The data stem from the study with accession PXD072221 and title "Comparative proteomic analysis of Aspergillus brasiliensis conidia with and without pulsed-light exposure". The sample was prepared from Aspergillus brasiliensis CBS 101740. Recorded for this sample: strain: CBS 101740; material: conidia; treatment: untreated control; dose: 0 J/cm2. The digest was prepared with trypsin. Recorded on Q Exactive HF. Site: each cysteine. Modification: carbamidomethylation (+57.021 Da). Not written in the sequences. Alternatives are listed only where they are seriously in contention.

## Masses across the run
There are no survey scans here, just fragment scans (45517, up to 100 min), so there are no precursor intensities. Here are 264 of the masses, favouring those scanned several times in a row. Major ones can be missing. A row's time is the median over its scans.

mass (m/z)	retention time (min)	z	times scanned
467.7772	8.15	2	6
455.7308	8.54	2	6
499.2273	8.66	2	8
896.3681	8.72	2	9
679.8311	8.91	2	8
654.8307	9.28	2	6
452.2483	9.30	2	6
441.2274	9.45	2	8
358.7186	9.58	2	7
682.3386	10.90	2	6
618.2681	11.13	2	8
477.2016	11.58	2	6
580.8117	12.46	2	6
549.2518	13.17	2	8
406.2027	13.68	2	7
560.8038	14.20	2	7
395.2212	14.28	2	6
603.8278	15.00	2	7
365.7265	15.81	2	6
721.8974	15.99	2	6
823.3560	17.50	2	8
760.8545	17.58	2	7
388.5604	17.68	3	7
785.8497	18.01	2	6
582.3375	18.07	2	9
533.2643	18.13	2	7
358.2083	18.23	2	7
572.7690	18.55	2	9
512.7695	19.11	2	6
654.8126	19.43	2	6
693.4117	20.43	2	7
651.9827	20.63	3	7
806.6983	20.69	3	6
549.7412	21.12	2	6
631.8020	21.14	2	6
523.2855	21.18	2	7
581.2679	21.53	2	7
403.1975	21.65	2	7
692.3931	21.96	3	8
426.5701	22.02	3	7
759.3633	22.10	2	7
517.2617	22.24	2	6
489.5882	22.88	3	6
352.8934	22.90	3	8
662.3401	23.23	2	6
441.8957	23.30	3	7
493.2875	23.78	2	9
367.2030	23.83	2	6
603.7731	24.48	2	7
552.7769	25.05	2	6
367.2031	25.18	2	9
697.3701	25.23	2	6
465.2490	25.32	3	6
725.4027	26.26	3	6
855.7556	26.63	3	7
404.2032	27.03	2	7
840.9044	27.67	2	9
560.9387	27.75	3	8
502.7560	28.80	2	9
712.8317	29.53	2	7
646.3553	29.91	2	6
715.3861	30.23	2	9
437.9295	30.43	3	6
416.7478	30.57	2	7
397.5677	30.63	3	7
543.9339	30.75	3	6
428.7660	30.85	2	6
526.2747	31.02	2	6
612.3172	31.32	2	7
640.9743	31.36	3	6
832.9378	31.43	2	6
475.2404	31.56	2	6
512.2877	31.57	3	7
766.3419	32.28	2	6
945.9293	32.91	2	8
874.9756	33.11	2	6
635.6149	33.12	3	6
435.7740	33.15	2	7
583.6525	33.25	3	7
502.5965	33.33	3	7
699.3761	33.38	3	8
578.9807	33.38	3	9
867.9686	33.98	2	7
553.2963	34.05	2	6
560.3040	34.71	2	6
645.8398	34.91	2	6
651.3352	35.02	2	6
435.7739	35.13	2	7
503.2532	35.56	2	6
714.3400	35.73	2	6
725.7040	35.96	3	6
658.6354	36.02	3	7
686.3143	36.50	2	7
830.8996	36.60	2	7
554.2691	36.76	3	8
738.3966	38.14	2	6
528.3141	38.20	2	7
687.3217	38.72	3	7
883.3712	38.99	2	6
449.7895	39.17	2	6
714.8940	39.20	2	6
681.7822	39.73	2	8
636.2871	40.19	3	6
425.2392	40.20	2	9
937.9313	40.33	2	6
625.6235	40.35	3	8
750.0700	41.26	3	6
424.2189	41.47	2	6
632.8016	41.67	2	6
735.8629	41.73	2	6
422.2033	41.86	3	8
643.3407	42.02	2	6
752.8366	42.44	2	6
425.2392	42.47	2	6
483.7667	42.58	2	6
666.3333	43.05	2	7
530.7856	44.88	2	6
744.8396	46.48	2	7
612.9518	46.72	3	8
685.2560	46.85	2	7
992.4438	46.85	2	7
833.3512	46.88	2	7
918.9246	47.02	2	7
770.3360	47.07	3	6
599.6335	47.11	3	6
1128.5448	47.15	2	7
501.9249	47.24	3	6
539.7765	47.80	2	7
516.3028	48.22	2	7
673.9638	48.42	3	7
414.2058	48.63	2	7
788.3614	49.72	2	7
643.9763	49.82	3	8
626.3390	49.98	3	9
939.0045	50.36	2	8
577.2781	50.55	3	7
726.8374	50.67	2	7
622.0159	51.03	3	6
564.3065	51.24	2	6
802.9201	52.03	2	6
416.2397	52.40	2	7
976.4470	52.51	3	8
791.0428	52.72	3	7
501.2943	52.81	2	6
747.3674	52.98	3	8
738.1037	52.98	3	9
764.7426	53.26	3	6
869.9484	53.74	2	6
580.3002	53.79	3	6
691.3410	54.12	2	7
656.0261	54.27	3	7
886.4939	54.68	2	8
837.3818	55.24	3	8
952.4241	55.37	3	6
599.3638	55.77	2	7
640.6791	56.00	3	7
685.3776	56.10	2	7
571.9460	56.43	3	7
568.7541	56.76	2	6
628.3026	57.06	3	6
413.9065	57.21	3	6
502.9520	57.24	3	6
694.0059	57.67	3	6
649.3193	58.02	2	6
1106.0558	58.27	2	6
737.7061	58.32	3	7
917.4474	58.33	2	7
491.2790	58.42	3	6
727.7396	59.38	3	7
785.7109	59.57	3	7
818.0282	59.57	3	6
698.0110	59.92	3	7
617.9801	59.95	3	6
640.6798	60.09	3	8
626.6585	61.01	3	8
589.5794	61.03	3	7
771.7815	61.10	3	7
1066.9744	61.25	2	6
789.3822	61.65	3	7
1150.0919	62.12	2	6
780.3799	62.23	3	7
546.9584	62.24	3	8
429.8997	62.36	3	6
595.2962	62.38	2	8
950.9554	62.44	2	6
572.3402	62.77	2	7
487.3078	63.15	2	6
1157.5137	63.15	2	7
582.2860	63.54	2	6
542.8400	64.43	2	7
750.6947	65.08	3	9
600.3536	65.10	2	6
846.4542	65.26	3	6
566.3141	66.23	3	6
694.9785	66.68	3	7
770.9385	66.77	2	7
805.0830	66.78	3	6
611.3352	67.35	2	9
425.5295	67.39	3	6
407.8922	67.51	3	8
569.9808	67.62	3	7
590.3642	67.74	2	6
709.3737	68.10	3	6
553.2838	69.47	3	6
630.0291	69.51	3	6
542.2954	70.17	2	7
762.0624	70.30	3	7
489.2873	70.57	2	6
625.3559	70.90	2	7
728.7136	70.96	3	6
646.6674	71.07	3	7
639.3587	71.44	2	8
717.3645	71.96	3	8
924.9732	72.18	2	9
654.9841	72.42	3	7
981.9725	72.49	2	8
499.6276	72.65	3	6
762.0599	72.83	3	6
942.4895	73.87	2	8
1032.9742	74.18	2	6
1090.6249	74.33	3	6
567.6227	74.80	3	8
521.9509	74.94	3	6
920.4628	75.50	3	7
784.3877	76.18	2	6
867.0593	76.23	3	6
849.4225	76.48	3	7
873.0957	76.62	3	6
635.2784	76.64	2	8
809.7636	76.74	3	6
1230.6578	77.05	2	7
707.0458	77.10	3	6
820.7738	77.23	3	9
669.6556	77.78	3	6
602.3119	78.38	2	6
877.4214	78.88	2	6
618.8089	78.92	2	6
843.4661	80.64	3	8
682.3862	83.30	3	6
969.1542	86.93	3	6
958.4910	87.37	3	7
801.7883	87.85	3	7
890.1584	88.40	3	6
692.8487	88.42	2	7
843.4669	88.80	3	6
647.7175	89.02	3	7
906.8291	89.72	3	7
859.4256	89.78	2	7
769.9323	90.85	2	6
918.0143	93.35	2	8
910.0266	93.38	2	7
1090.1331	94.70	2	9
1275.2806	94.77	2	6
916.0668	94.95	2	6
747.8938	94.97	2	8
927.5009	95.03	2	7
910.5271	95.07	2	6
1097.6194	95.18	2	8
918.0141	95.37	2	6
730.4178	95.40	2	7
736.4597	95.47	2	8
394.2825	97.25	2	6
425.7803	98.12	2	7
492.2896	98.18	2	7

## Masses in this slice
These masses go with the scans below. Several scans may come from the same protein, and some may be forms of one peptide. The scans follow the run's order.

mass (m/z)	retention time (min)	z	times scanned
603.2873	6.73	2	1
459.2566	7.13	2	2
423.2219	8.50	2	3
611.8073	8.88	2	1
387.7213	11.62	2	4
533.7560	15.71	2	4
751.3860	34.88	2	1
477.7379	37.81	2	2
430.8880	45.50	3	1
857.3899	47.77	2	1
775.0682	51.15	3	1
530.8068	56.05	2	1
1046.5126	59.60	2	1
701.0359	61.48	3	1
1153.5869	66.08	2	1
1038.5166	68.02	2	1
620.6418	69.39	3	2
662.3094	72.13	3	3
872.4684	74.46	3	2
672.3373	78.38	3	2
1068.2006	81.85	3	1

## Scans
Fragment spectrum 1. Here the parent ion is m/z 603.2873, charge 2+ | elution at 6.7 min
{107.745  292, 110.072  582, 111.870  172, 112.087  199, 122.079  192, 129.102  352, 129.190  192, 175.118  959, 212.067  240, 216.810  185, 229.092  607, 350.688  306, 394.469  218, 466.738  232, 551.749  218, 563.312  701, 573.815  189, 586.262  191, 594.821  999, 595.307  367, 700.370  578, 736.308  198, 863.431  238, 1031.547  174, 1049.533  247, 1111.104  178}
Leading candidate: NNNYHSTSLR (0.99)
From: Phosphoenolpyruvate carboxykinase (ATP) (ASPBRDRAFT_166695, A0A1L9V113)
Fragment ions: 175.118 = y1+, 563.312 = y5+, 229.092 = b2+, 110.072 = Imm-H, 700.370 = y6+, 350.688 = y6++, 212.067 = b2-NH3+, 863.431 = y7+, 112.087 = Imm-R-NH3

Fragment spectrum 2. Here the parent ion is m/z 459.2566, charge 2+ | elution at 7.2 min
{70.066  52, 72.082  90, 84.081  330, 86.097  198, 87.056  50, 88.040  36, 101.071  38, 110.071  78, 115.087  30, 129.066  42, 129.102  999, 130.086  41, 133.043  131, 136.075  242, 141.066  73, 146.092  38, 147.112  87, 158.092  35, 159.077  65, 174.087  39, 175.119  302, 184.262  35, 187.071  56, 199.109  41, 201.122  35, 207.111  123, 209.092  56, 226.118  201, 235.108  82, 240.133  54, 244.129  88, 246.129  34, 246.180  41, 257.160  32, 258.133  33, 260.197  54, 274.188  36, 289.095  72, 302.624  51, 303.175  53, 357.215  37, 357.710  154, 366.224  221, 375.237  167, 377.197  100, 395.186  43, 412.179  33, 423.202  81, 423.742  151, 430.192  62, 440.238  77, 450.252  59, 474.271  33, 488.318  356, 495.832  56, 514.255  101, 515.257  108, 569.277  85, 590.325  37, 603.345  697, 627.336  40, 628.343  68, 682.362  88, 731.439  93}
Leading candidate: ADKDLTVR (0.99)
From: Nucleosome assembly protein (ASPBRDRAFT_659363, A0A1L9UAT6)
Fragment ions: 603.345 = y5+, 488.318 = y4+, 84.081 = Imm-K-NH3, 175.119 = y1+, 366.224 = y6++, 86.097 = Imm-L/I, 375.237 = y3+, 357.710 = y6-NH3++, 423.742 = y7++, 731.439 = y6+, 72.082 = Imm-V, 159.077 = a2+, 430.192 = b4+, 450.252 = parent-H2O++, 187.071 = b2+, 357.215 = y6-H2O++, 274.188 = y2+, 88.040 = Imm-D, 158.092 = y1-NH3+, 412.179 = b4-H2O+, 257.160 = y2-NH3+
Another precursor seems to contribute: AGCIHMAR/2 at m/z 458.22, with 129.066 = b2+, 289.095 = b3+, 377.197 = y3+, 514.255 = y4+, 627.336 = y5+

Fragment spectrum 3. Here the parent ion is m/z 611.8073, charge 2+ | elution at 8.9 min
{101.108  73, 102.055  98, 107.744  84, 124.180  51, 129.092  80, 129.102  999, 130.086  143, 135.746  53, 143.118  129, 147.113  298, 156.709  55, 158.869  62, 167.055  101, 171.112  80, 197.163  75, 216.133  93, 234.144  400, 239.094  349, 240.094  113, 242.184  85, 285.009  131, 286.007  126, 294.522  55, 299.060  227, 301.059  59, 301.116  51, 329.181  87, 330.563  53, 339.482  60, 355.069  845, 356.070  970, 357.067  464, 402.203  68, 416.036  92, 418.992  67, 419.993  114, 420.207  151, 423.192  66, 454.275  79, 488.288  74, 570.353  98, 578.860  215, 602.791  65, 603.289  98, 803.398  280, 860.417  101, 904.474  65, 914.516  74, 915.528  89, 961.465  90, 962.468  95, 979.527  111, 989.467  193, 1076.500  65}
Leading candidate: RSPIYADGESK (0.99)
From: Catalase (ASPBRDRAFT_130627, A0A1L9UD77)
Fragment ions: 129.102 = y1-H2O+, 234.144 = y2+, 147.113 = y1+, 803.398 = b7+, 989.467 = b9+, 420.207 = y4+, 130.086 = y1-NH3+, 860.417 = b8+, 102.055 = Imm-E, 603.289 = parent-NH3++, 962.468 = y9-H2O+ iso1, 216.133 = y2-H2O+, 961.465 = y9-H2O+, 454.275 = b4+, 101.108 = Imm-K, 402.203 = b7++, 602.791 = parent-H2O++, 1076.500 = b10+

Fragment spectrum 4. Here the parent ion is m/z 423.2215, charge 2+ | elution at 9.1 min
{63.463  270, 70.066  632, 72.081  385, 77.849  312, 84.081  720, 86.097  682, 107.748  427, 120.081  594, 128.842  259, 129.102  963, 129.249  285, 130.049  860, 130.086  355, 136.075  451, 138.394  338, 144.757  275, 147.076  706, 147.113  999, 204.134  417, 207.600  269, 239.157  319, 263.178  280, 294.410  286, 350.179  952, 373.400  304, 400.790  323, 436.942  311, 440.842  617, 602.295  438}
Leading candidate: none found

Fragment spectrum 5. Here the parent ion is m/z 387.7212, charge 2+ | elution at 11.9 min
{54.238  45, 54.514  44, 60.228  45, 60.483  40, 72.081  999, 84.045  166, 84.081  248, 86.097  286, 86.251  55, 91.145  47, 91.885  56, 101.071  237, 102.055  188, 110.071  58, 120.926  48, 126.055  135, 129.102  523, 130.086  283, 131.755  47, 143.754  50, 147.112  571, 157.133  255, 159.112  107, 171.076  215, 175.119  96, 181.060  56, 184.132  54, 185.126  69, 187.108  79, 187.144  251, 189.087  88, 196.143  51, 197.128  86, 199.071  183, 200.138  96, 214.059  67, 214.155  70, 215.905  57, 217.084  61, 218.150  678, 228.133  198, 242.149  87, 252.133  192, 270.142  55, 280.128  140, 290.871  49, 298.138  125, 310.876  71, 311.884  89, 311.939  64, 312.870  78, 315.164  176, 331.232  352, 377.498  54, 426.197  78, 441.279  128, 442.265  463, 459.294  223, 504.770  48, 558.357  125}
Leading candidate: ESVQIAK (0.98)
From: Catalase (ASPBRDRAFT_130627, A0A1L9UD77)
Fragment ions: 72.081 = Imm-V, 218.150 = y2+, 147.112 = y1+, 129.102 = y1-H2O+, 442.265 = y4-NH3+, 331.232 = y3+, 86.097 = Imm-L/I, 130.086 = y1-NH3+, 157.133 = internal IA-CO, 84.081 = Imm-K-NH3, 101.071 = Imm-Q, 459.294 = y4+, 228.133 = internal VQ, 102.055 = a1+, 199.071 = b2-H2O+, 315.164 = internal SVQ, 84.045 = Imm-E-H2O, 441.279 = y4-H2O+, 558.357 = y5+, 298.138 = b3-H2O+, 159.112 = internal SV-CO, 200.138 = y2-H2O+, 189.087 = a2+, 242.149 = internal QI, 187.108 = internal SV, 426.197 = b4-H2O+, 214.155 = internal QI-CO, 185.126 = internal IA, 217.084 = b2+

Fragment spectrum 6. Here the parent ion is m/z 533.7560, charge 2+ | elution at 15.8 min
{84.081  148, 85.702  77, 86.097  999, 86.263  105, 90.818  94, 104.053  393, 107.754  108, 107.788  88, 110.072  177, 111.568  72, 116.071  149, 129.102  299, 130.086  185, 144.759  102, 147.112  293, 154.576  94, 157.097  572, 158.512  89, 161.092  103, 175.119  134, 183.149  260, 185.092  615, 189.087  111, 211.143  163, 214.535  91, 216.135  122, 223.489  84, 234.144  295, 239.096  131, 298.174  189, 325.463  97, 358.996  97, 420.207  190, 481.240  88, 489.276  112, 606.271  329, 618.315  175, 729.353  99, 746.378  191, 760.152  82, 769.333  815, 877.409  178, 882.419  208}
Relative to scan 3, this peptide measures about 156.10 Da lighter. Shared peaks include that scan's y1+, y2+ and y4+. Moved by the same mass: scan 3's b4+ to 298.174 (b3+ here).
Leading candidate: SPIYADGESK (0.99)
From: Catalase (ASPBRDRAFT_130627, A0A1L9UD77)
Fragment ions: 86.097 = Imm-L/I, 769.333 = y7+, 185.092 = b2+, 157.097 = a2+, 606.271 = y6+, 129.102 = y1-H2O+, 234.144 = y2+, 147.112 = y1+, 183.149 = internal PI-CO, 882.419 = y8+, 420.207 = y4+, 298.174 = b3+, 130.086 = y1-NH3+, 211.143 = internal PI, 84.081 = Imm-K-NH3, 216.135 = y2-H2O+

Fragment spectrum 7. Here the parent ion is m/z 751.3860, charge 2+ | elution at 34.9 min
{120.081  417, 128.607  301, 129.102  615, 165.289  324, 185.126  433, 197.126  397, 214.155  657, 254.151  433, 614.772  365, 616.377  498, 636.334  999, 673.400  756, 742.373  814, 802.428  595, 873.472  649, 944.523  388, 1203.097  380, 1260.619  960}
Leading candidate: QIDNSAAEGSGALIR (0.90)
From: Uncharacterized protein (ASPBRDRAFT_42216, A0A1L9ULG0)
Fragment ions: 1260.619 = y13+, 742.373 = parent-H2O++, 673.400 = y7+, 214.155 = a2+, 873.472 = y9+, 802.428 = y8+, 616.377 = y6+, 944.523 = y10+

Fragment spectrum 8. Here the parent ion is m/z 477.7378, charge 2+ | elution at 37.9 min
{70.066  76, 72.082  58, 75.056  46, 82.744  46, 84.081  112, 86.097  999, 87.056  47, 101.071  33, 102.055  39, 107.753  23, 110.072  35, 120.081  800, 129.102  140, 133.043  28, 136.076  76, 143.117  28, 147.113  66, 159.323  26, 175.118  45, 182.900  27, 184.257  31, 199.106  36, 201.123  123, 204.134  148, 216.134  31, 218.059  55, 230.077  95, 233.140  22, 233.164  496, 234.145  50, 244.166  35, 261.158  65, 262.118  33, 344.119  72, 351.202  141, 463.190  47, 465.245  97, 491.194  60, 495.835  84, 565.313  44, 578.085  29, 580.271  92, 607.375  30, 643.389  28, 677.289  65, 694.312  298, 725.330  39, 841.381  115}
Leading candidate: LFNDNFGK (0.99)
From: Phosphoenolpyruvate carboxykinase (ATP) (ASPBRDRAFT_166695, A0A1L9V113)
Fragment ions: 86.097 = Imm-L/I, 120.081 = Imm-F, 233.164 = a2+, 694.312 = y6+, 204.134 = y2+, 351.202 = y3+, 129.102 = y1-H2O+, 841.381 = y7+, 84.081 = Imm-K-NH3, 465.245 = y4+, 230.077 = internal ND, 580.271 = y5+, 344.119 = internal NDN, 147.113 = y1+, 677.289 = y6-NH3+, 261.158 = b2+, 87.056 = Imm-N, 262.118 = internal FN

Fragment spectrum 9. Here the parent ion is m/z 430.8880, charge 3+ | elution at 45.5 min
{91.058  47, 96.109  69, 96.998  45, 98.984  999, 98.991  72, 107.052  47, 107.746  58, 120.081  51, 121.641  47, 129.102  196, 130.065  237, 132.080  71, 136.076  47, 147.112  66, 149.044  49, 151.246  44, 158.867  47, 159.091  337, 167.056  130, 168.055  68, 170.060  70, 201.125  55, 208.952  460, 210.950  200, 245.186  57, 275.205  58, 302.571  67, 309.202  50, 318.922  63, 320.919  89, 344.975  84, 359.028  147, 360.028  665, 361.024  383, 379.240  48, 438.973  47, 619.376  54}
Leading candidate: unidentified

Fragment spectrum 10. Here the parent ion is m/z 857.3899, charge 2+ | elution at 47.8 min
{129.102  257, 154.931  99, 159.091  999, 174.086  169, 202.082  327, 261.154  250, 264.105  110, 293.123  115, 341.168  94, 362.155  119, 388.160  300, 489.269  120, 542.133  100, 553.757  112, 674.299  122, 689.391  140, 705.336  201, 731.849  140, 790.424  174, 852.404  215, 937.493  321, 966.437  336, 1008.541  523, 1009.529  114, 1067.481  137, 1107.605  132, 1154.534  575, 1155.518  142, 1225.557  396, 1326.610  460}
Leading candidate: NSWTASTNFTDEVNK (0.99)
From: Phosphoenolpyruvate carboxykinase (ATP) (ASPBRDRAFT_166695, A0A1L9V113)
Fragment ions: 159.091 = Imm-W, 1154.534 = y10+, 1326.610 = y12+, 1225.557 = y11+, 966.437 = y8+, 202.082 = b2+, 388.160 = b3+, 129.102 = y1-H2O+, 261.154 = y2+, 852.404 = y7+, 705.336 = y6+, 174.086 = a2+, 1067.481 = y9+, 489.269 = y4+

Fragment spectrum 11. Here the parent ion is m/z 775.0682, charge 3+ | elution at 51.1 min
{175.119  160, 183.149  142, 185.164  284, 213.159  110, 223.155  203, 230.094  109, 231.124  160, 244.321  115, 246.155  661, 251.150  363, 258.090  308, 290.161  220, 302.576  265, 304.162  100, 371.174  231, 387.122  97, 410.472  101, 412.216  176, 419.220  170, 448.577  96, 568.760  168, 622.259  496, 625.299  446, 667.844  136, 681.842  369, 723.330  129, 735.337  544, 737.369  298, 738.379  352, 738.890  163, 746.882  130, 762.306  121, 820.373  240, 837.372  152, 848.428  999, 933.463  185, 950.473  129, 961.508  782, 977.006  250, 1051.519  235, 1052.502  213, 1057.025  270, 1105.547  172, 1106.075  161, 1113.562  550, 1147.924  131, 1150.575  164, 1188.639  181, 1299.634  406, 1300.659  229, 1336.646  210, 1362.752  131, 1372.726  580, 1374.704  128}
Leading candidate: IPCLSDKHPSNIILLTCDAR (0.99)
From: Phosphoenolpyruvate carboxykinase (ATP) (ASPBRDRAFT_166695, A0A1L9V113)
Fragment ions: 848.428 = y7+, 961.508 = y8+, 246.155 = y2+, 1372.726 = y12+, 735.337 = y6+, 622.259 = y5+, 625.299 = b11++, 681.842 = b12++, 738.379 = b13++, 258.090 = internal PC, 737.369 = y19+++, 1057.025 = y18++, 977.006 = y17++, 371.174 = b3+, 933.463 = b8-H2O+, 1188.639 = y10+, 412.216 = internal PSNI, 1105.547 = y19++, 175.119 = y1+, 183.149 = a2+, 746.882 = y13-NH3++, 230.094 = internal PC-CO

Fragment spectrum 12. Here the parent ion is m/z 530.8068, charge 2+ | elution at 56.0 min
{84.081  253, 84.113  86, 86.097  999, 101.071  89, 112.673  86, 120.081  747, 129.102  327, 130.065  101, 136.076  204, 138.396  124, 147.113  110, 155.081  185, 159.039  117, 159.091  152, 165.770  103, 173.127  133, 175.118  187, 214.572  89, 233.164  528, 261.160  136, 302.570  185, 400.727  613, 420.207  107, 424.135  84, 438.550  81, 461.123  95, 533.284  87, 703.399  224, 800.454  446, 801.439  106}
Leading candidate: FLPGLLSGEK (0.80); else anything else (0.20)
From: Uncharacterized protein (ASPBRDRAFT_42216, A0A1L9ULG0), if the peptide is right
Fragment ions: 86.097 = Imm-L/I, 120.081 = Imm-F, 400.727 = y8++, 233.164 = a2+, 800.454 = y8+, 129.102 = y1-H2O+, 84.081 = Imm-K-NH3, 703.399 = y7+, 155.081 = internal PG, 261.160 = b2+, 147.113 = y1+, 420.207 = y4+, 533.284 = y5+

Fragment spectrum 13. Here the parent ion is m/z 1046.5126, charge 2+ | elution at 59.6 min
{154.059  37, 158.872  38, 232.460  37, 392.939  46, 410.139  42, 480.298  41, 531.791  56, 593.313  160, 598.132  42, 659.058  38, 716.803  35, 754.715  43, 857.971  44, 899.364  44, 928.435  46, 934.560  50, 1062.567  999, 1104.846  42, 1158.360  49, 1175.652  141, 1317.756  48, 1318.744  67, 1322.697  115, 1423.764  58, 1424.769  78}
Leading candidate: STM(ox)FDATFIPGGPHVETLR (0.60); else anything else (0.40)
From: Catalase (ASPBRDRAFT_130627, A0A1L9UD77), if the peptide is right
Fragment ions: 1062.567 = y10+, 1175.652 = y11+, 1424.769 = y13+ iso1, 1423.764 = y13+, 531.791 = y10++, 899.364 = b8-H2O+, 410.139 = internal M(ox)FD

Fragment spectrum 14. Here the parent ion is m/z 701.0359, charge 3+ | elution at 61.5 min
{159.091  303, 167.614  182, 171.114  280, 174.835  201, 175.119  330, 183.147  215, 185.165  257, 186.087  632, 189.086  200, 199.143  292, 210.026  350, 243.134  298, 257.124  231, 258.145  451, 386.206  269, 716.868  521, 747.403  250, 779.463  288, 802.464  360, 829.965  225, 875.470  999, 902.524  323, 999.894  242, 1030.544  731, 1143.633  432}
Leading candidate: ANAWLLNTGWVGAGATTGGKR (0.90)
From: Phosphoenolpyruvate carboxykinase (ATP) (ASPBRDRAFT_166695, A0A1L9V113)
Fragment ions: 875.470 = y10+, 186.087 = b2+, 716.868 = y15++, 175.119 = y1+, 159.091 = Imm-W, 386.206 = internal LNTG, 747.403 = y8+, 257.124 = b3+

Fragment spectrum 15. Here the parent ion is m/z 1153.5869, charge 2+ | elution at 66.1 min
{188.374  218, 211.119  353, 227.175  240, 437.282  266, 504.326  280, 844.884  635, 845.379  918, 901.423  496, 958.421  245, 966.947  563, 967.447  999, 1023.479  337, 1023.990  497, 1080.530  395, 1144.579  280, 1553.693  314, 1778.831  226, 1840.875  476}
Leading candidate: none found

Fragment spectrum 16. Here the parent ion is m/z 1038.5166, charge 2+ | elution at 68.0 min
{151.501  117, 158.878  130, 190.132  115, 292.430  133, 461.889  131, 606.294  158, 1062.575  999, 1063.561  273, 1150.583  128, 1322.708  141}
Leading candidate: STMFDATFIPGGPHVETLR (0.60); else anything else (0.40)
From: Catalase (ASPBRDRAFT_130627, A0A1L9UD77), if the peptide is right
Fragment ions: 1062.575 = y10+, 1322.708 = y12+

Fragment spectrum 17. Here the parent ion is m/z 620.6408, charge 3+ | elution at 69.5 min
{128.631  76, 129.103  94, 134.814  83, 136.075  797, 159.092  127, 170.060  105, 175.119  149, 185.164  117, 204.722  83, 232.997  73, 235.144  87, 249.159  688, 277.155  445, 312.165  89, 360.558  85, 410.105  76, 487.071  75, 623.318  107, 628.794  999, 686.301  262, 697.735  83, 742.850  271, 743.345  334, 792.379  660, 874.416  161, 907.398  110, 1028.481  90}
Leading candidate: IYVIDGFAGWDERYR (0.90)
From: Phosphoenolpyruvate carboxykinase (ATP) (ASPBRDRAFT_166695, A0A1L9V113)
Fragment ions: 628.794 = y10++, 136.075 = Imm-Y, 249.159 = a2+, 792.379 = y13++, 277.155 = b2+, 743.345 = y12++ iso1, 742.850 = y12++, 686.301 = y11++, 175.119 = y1+, 159.092 = Imm-W, 907.398 = y6-NH3+, 623.318 = y4+, 312.165 = y4++

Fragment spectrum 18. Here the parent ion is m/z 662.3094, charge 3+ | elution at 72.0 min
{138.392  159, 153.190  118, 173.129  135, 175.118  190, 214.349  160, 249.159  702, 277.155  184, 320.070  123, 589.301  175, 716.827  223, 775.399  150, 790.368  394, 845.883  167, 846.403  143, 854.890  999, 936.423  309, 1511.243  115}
Leading candidate: no reliable match

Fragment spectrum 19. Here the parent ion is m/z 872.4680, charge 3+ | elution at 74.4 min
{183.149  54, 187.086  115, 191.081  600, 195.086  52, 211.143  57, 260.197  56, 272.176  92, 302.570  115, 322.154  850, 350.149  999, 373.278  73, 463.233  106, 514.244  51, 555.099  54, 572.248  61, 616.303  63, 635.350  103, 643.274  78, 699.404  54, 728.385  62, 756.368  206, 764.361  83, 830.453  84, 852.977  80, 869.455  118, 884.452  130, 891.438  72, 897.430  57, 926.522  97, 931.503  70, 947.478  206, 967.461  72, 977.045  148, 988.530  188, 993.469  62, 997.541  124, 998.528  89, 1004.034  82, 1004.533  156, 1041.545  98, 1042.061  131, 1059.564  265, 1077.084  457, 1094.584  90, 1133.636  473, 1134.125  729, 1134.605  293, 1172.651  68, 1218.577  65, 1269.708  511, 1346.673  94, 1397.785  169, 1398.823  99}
Leading candidate: YWIAETFGHLKPLAGTGEAAELIK (0.99)
From: Catalase (ASPBRDRAFT_130627, A0A1L9UD77)
Fragment ions: 350.149 = b2+, 322.154 = a2+, 1269.708 = y13+, 1133.636 = y22++, 1077.084 = y21++, 1059.564 = y11+, 988.530 = y10+, 1397.785 = y14+, 977.045 = y19++, 884.452 = b16-H2O++, 463.233 = b3+, 635.350 = y13++, 1041.545 = y20++, 926.522 = y18++, 1346.673 = b11+, 830.453 = y8+, 764.361 = b6+, 852.977 = y17++, 373.278 = y3+, 931.503 = y9+, 1172.651 = y12+, 1218.577 = b10+, 211.143 = internal PL, 260.197 = y2+, 183.149 = internal PL-CO, 699.404 = y14++, 195.086 = internal GH

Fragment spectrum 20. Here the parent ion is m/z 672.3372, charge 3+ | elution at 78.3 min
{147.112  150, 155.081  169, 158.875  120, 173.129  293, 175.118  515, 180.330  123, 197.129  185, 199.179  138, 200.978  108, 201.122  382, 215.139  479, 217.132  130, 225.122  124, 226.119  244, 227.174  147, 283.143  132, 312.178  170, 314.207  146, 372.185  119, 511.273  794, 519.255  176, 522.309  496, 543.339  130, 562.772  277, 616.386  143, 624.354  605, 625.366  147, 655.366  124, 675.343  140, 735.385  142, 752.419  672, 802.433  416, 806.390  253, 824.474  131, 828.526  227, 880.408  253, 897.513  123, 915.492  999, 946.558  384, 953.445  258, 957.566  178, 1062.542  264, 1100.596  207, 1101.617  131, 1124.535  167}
Leading candidate: GAKDFVGMFFYQIAQHR (0.99)
From: Catalase (ASPBRDRAFT_130627, A0A1L9UD77)
Fragment ions: 511.273 = y4+, 752.419 = y6+, 624.354 = y5+, 175.118 = y1+, 1062.542 = y8+, 953.445 = b9+, 806.390 = b8+, 519.255 = b5+, 312.178 = y2+, 735.385 = y6-NH3+, 675.343 = b7+, 372.185 = b4+

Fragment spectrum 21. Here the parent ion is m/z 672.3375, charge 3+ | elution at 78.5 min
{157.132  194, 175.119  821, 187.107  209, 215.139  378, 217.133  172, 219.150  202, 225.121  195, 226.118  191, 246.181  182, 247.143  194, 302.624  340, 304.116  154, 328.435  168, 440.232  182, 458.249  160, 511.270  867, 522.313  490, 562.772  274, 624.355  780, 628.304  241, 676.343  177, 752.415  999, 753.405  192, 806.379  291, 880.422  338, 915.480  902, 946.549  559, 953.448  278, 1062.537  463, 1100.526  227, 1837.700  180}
The same precursor as scan 20 and at about the same time. The peaks in common include scan 20's b8+, b9+, y1+, y4+, y5+, y6+ and y8+.
Leading candidate: GAKDFVGMFFYQIAQHR (0.99)
From: Catalase (ASPBRDRAFT_130627, A0A1L9UD77)
Fragment ions: 752.415 = y6+, 915.480 = y7+, 511.270 = y4+, 175.119 = y1+, 624.355 = y5+, 1062.537 = y8+, 806.379 = b8+, 953.448 = b9+, 1100.526 = b10+, 219.150 = internal FV-CO, 247.143 = internal FV, 440.232 = y3+, 458.249 = y7++

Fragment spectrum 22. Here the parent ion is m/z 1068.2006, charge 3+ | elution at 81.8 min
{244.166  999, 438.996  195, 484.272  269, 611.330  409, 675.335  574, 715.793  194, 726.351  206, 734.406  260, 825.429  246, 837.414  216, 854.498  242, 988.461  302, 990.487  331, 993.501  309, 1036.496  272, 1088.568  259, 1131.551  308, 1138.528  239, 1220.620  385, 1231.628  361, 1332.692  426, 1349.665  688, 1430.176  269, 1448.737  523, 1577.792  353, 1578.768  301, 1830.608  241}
Leading candidate: AILDAIHDGSLNEVEYETYDVFNLHVPK picked at isotope +1 (0.90)
From: Phosphoenolpyruvate carboxykinase (ATP) (ASPBRDRAFT_166695, A0A1L9V113)
Fragment ions: 244.166 = y2+, 1349.665 = b13+, 675.335 = b13++, 1448.737 = b14+, 1332.692 = y11+, 1220.620 = b12+, 1231.628 = y10+, 1577.792 = b15+, 993.501 = b10+, 1430.176 = b25++, 484.272 = b5+, 734.406 = b7+, 1088.568 = b11-H2O+, 854.498 = y7+

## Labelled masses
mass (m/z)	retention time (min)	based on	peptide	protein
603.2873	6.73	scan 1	NNNYHSTSLR	Phosphoenolpyruvate carboxykinase (ATP) (A0A1L9V113)
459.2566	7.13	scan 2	ADKDLTVR	Nucleosome assembly protein (A0A1L9UAT6)
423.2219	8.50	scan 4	not assigned	-
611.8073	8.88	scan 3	RSPIYADGESK	Catalase (A0A1L9UD77)
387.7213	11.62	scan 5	ESVQIAK	Catalase (A0A1L9UD77)
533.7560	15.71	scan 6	SPIYADGESK	Catalase (A0A1L9UD77)
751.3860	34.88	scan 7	QIDNSAAEGSGALIR	Uncharacterized protein (A0A1L9ULG0)
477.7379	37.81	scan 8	LFNDNFGK	Phosphoenolpyruvate carboxykinase (ATP) (A0A1L9V113)
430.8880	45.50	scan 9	not assigned	-
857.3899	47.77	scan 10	NSWTASTNFTDEVNK	Phosphoenolpyruvate carboxykinase (ATP) (A0A1L9V113)
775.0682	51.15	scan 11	IPCLSDKHPSNIILLTCDAR	Phosphoenolpyruvate carboxykinase (ATP) (A0A1L9V113)
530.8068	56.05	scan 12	FLPGLLSGEK (uncertain)	Uncharacterized protein (A0A1L9ULG0), if the peptide is right
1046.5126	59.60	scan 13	STM(ox)FDATFIPGGPHVETLR (uncertain)	Catalase (A0A1L9UD77), if the peptide is right
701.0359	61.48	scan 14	ANAWLLNTGWVGAGATTGGKR	Phosphoenolpyruvate carboxykinase (ATP) (A0A1L9V113)
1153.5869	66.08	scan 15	not assigned	-
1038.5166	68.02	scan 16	STMFDATFIPGGPHVETLR (uncertain)	Catalase (A0A1L9UD77), if the peptide is right
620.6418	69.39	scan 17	IYVIDGFAGWDERYR	Phosphoenolpyruvate carboxykinase (ATP) (A0A1L9V113)
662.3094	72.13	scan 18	not assigned	-
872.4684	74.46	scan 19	YWIAETFGHLKPLAGTGEAAELIK	Catalase (A0A1L9UD77)
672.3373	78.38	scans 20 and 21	GAKDFVGMFFYQIAQHR	Catalase (A0A1L9UD77)
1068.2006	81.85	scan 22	AILDAIHDGSLNEVEYETYDVFNLHVPK picked at isotope +1	Phosphoenolpyruvate carboxykinase (ATP) (A0A1L9V113)

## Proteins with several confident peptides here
- Scans 1, 8, 10, 11, 14, 17 and 22: 7 peptides of Phosphoenolpyruvate carboxykinase (ATP) (ASPBRDRAFT_166695, A0A1L9V113). These scans cover residues 34-43, 172-186, 401-420, 489-509, 517-544, 558-572 and 576-583 of its 600 residues.
- Scans 3, 5, 6, 19, 20 and 21: 5 peptides of Catalase (ASPBRDRAFT_130627, A0A1L9UD77). These scans cover residues 596-606, 648-671 and 710-733 of its 748 residues. Scans 13 and 16 may belong here too.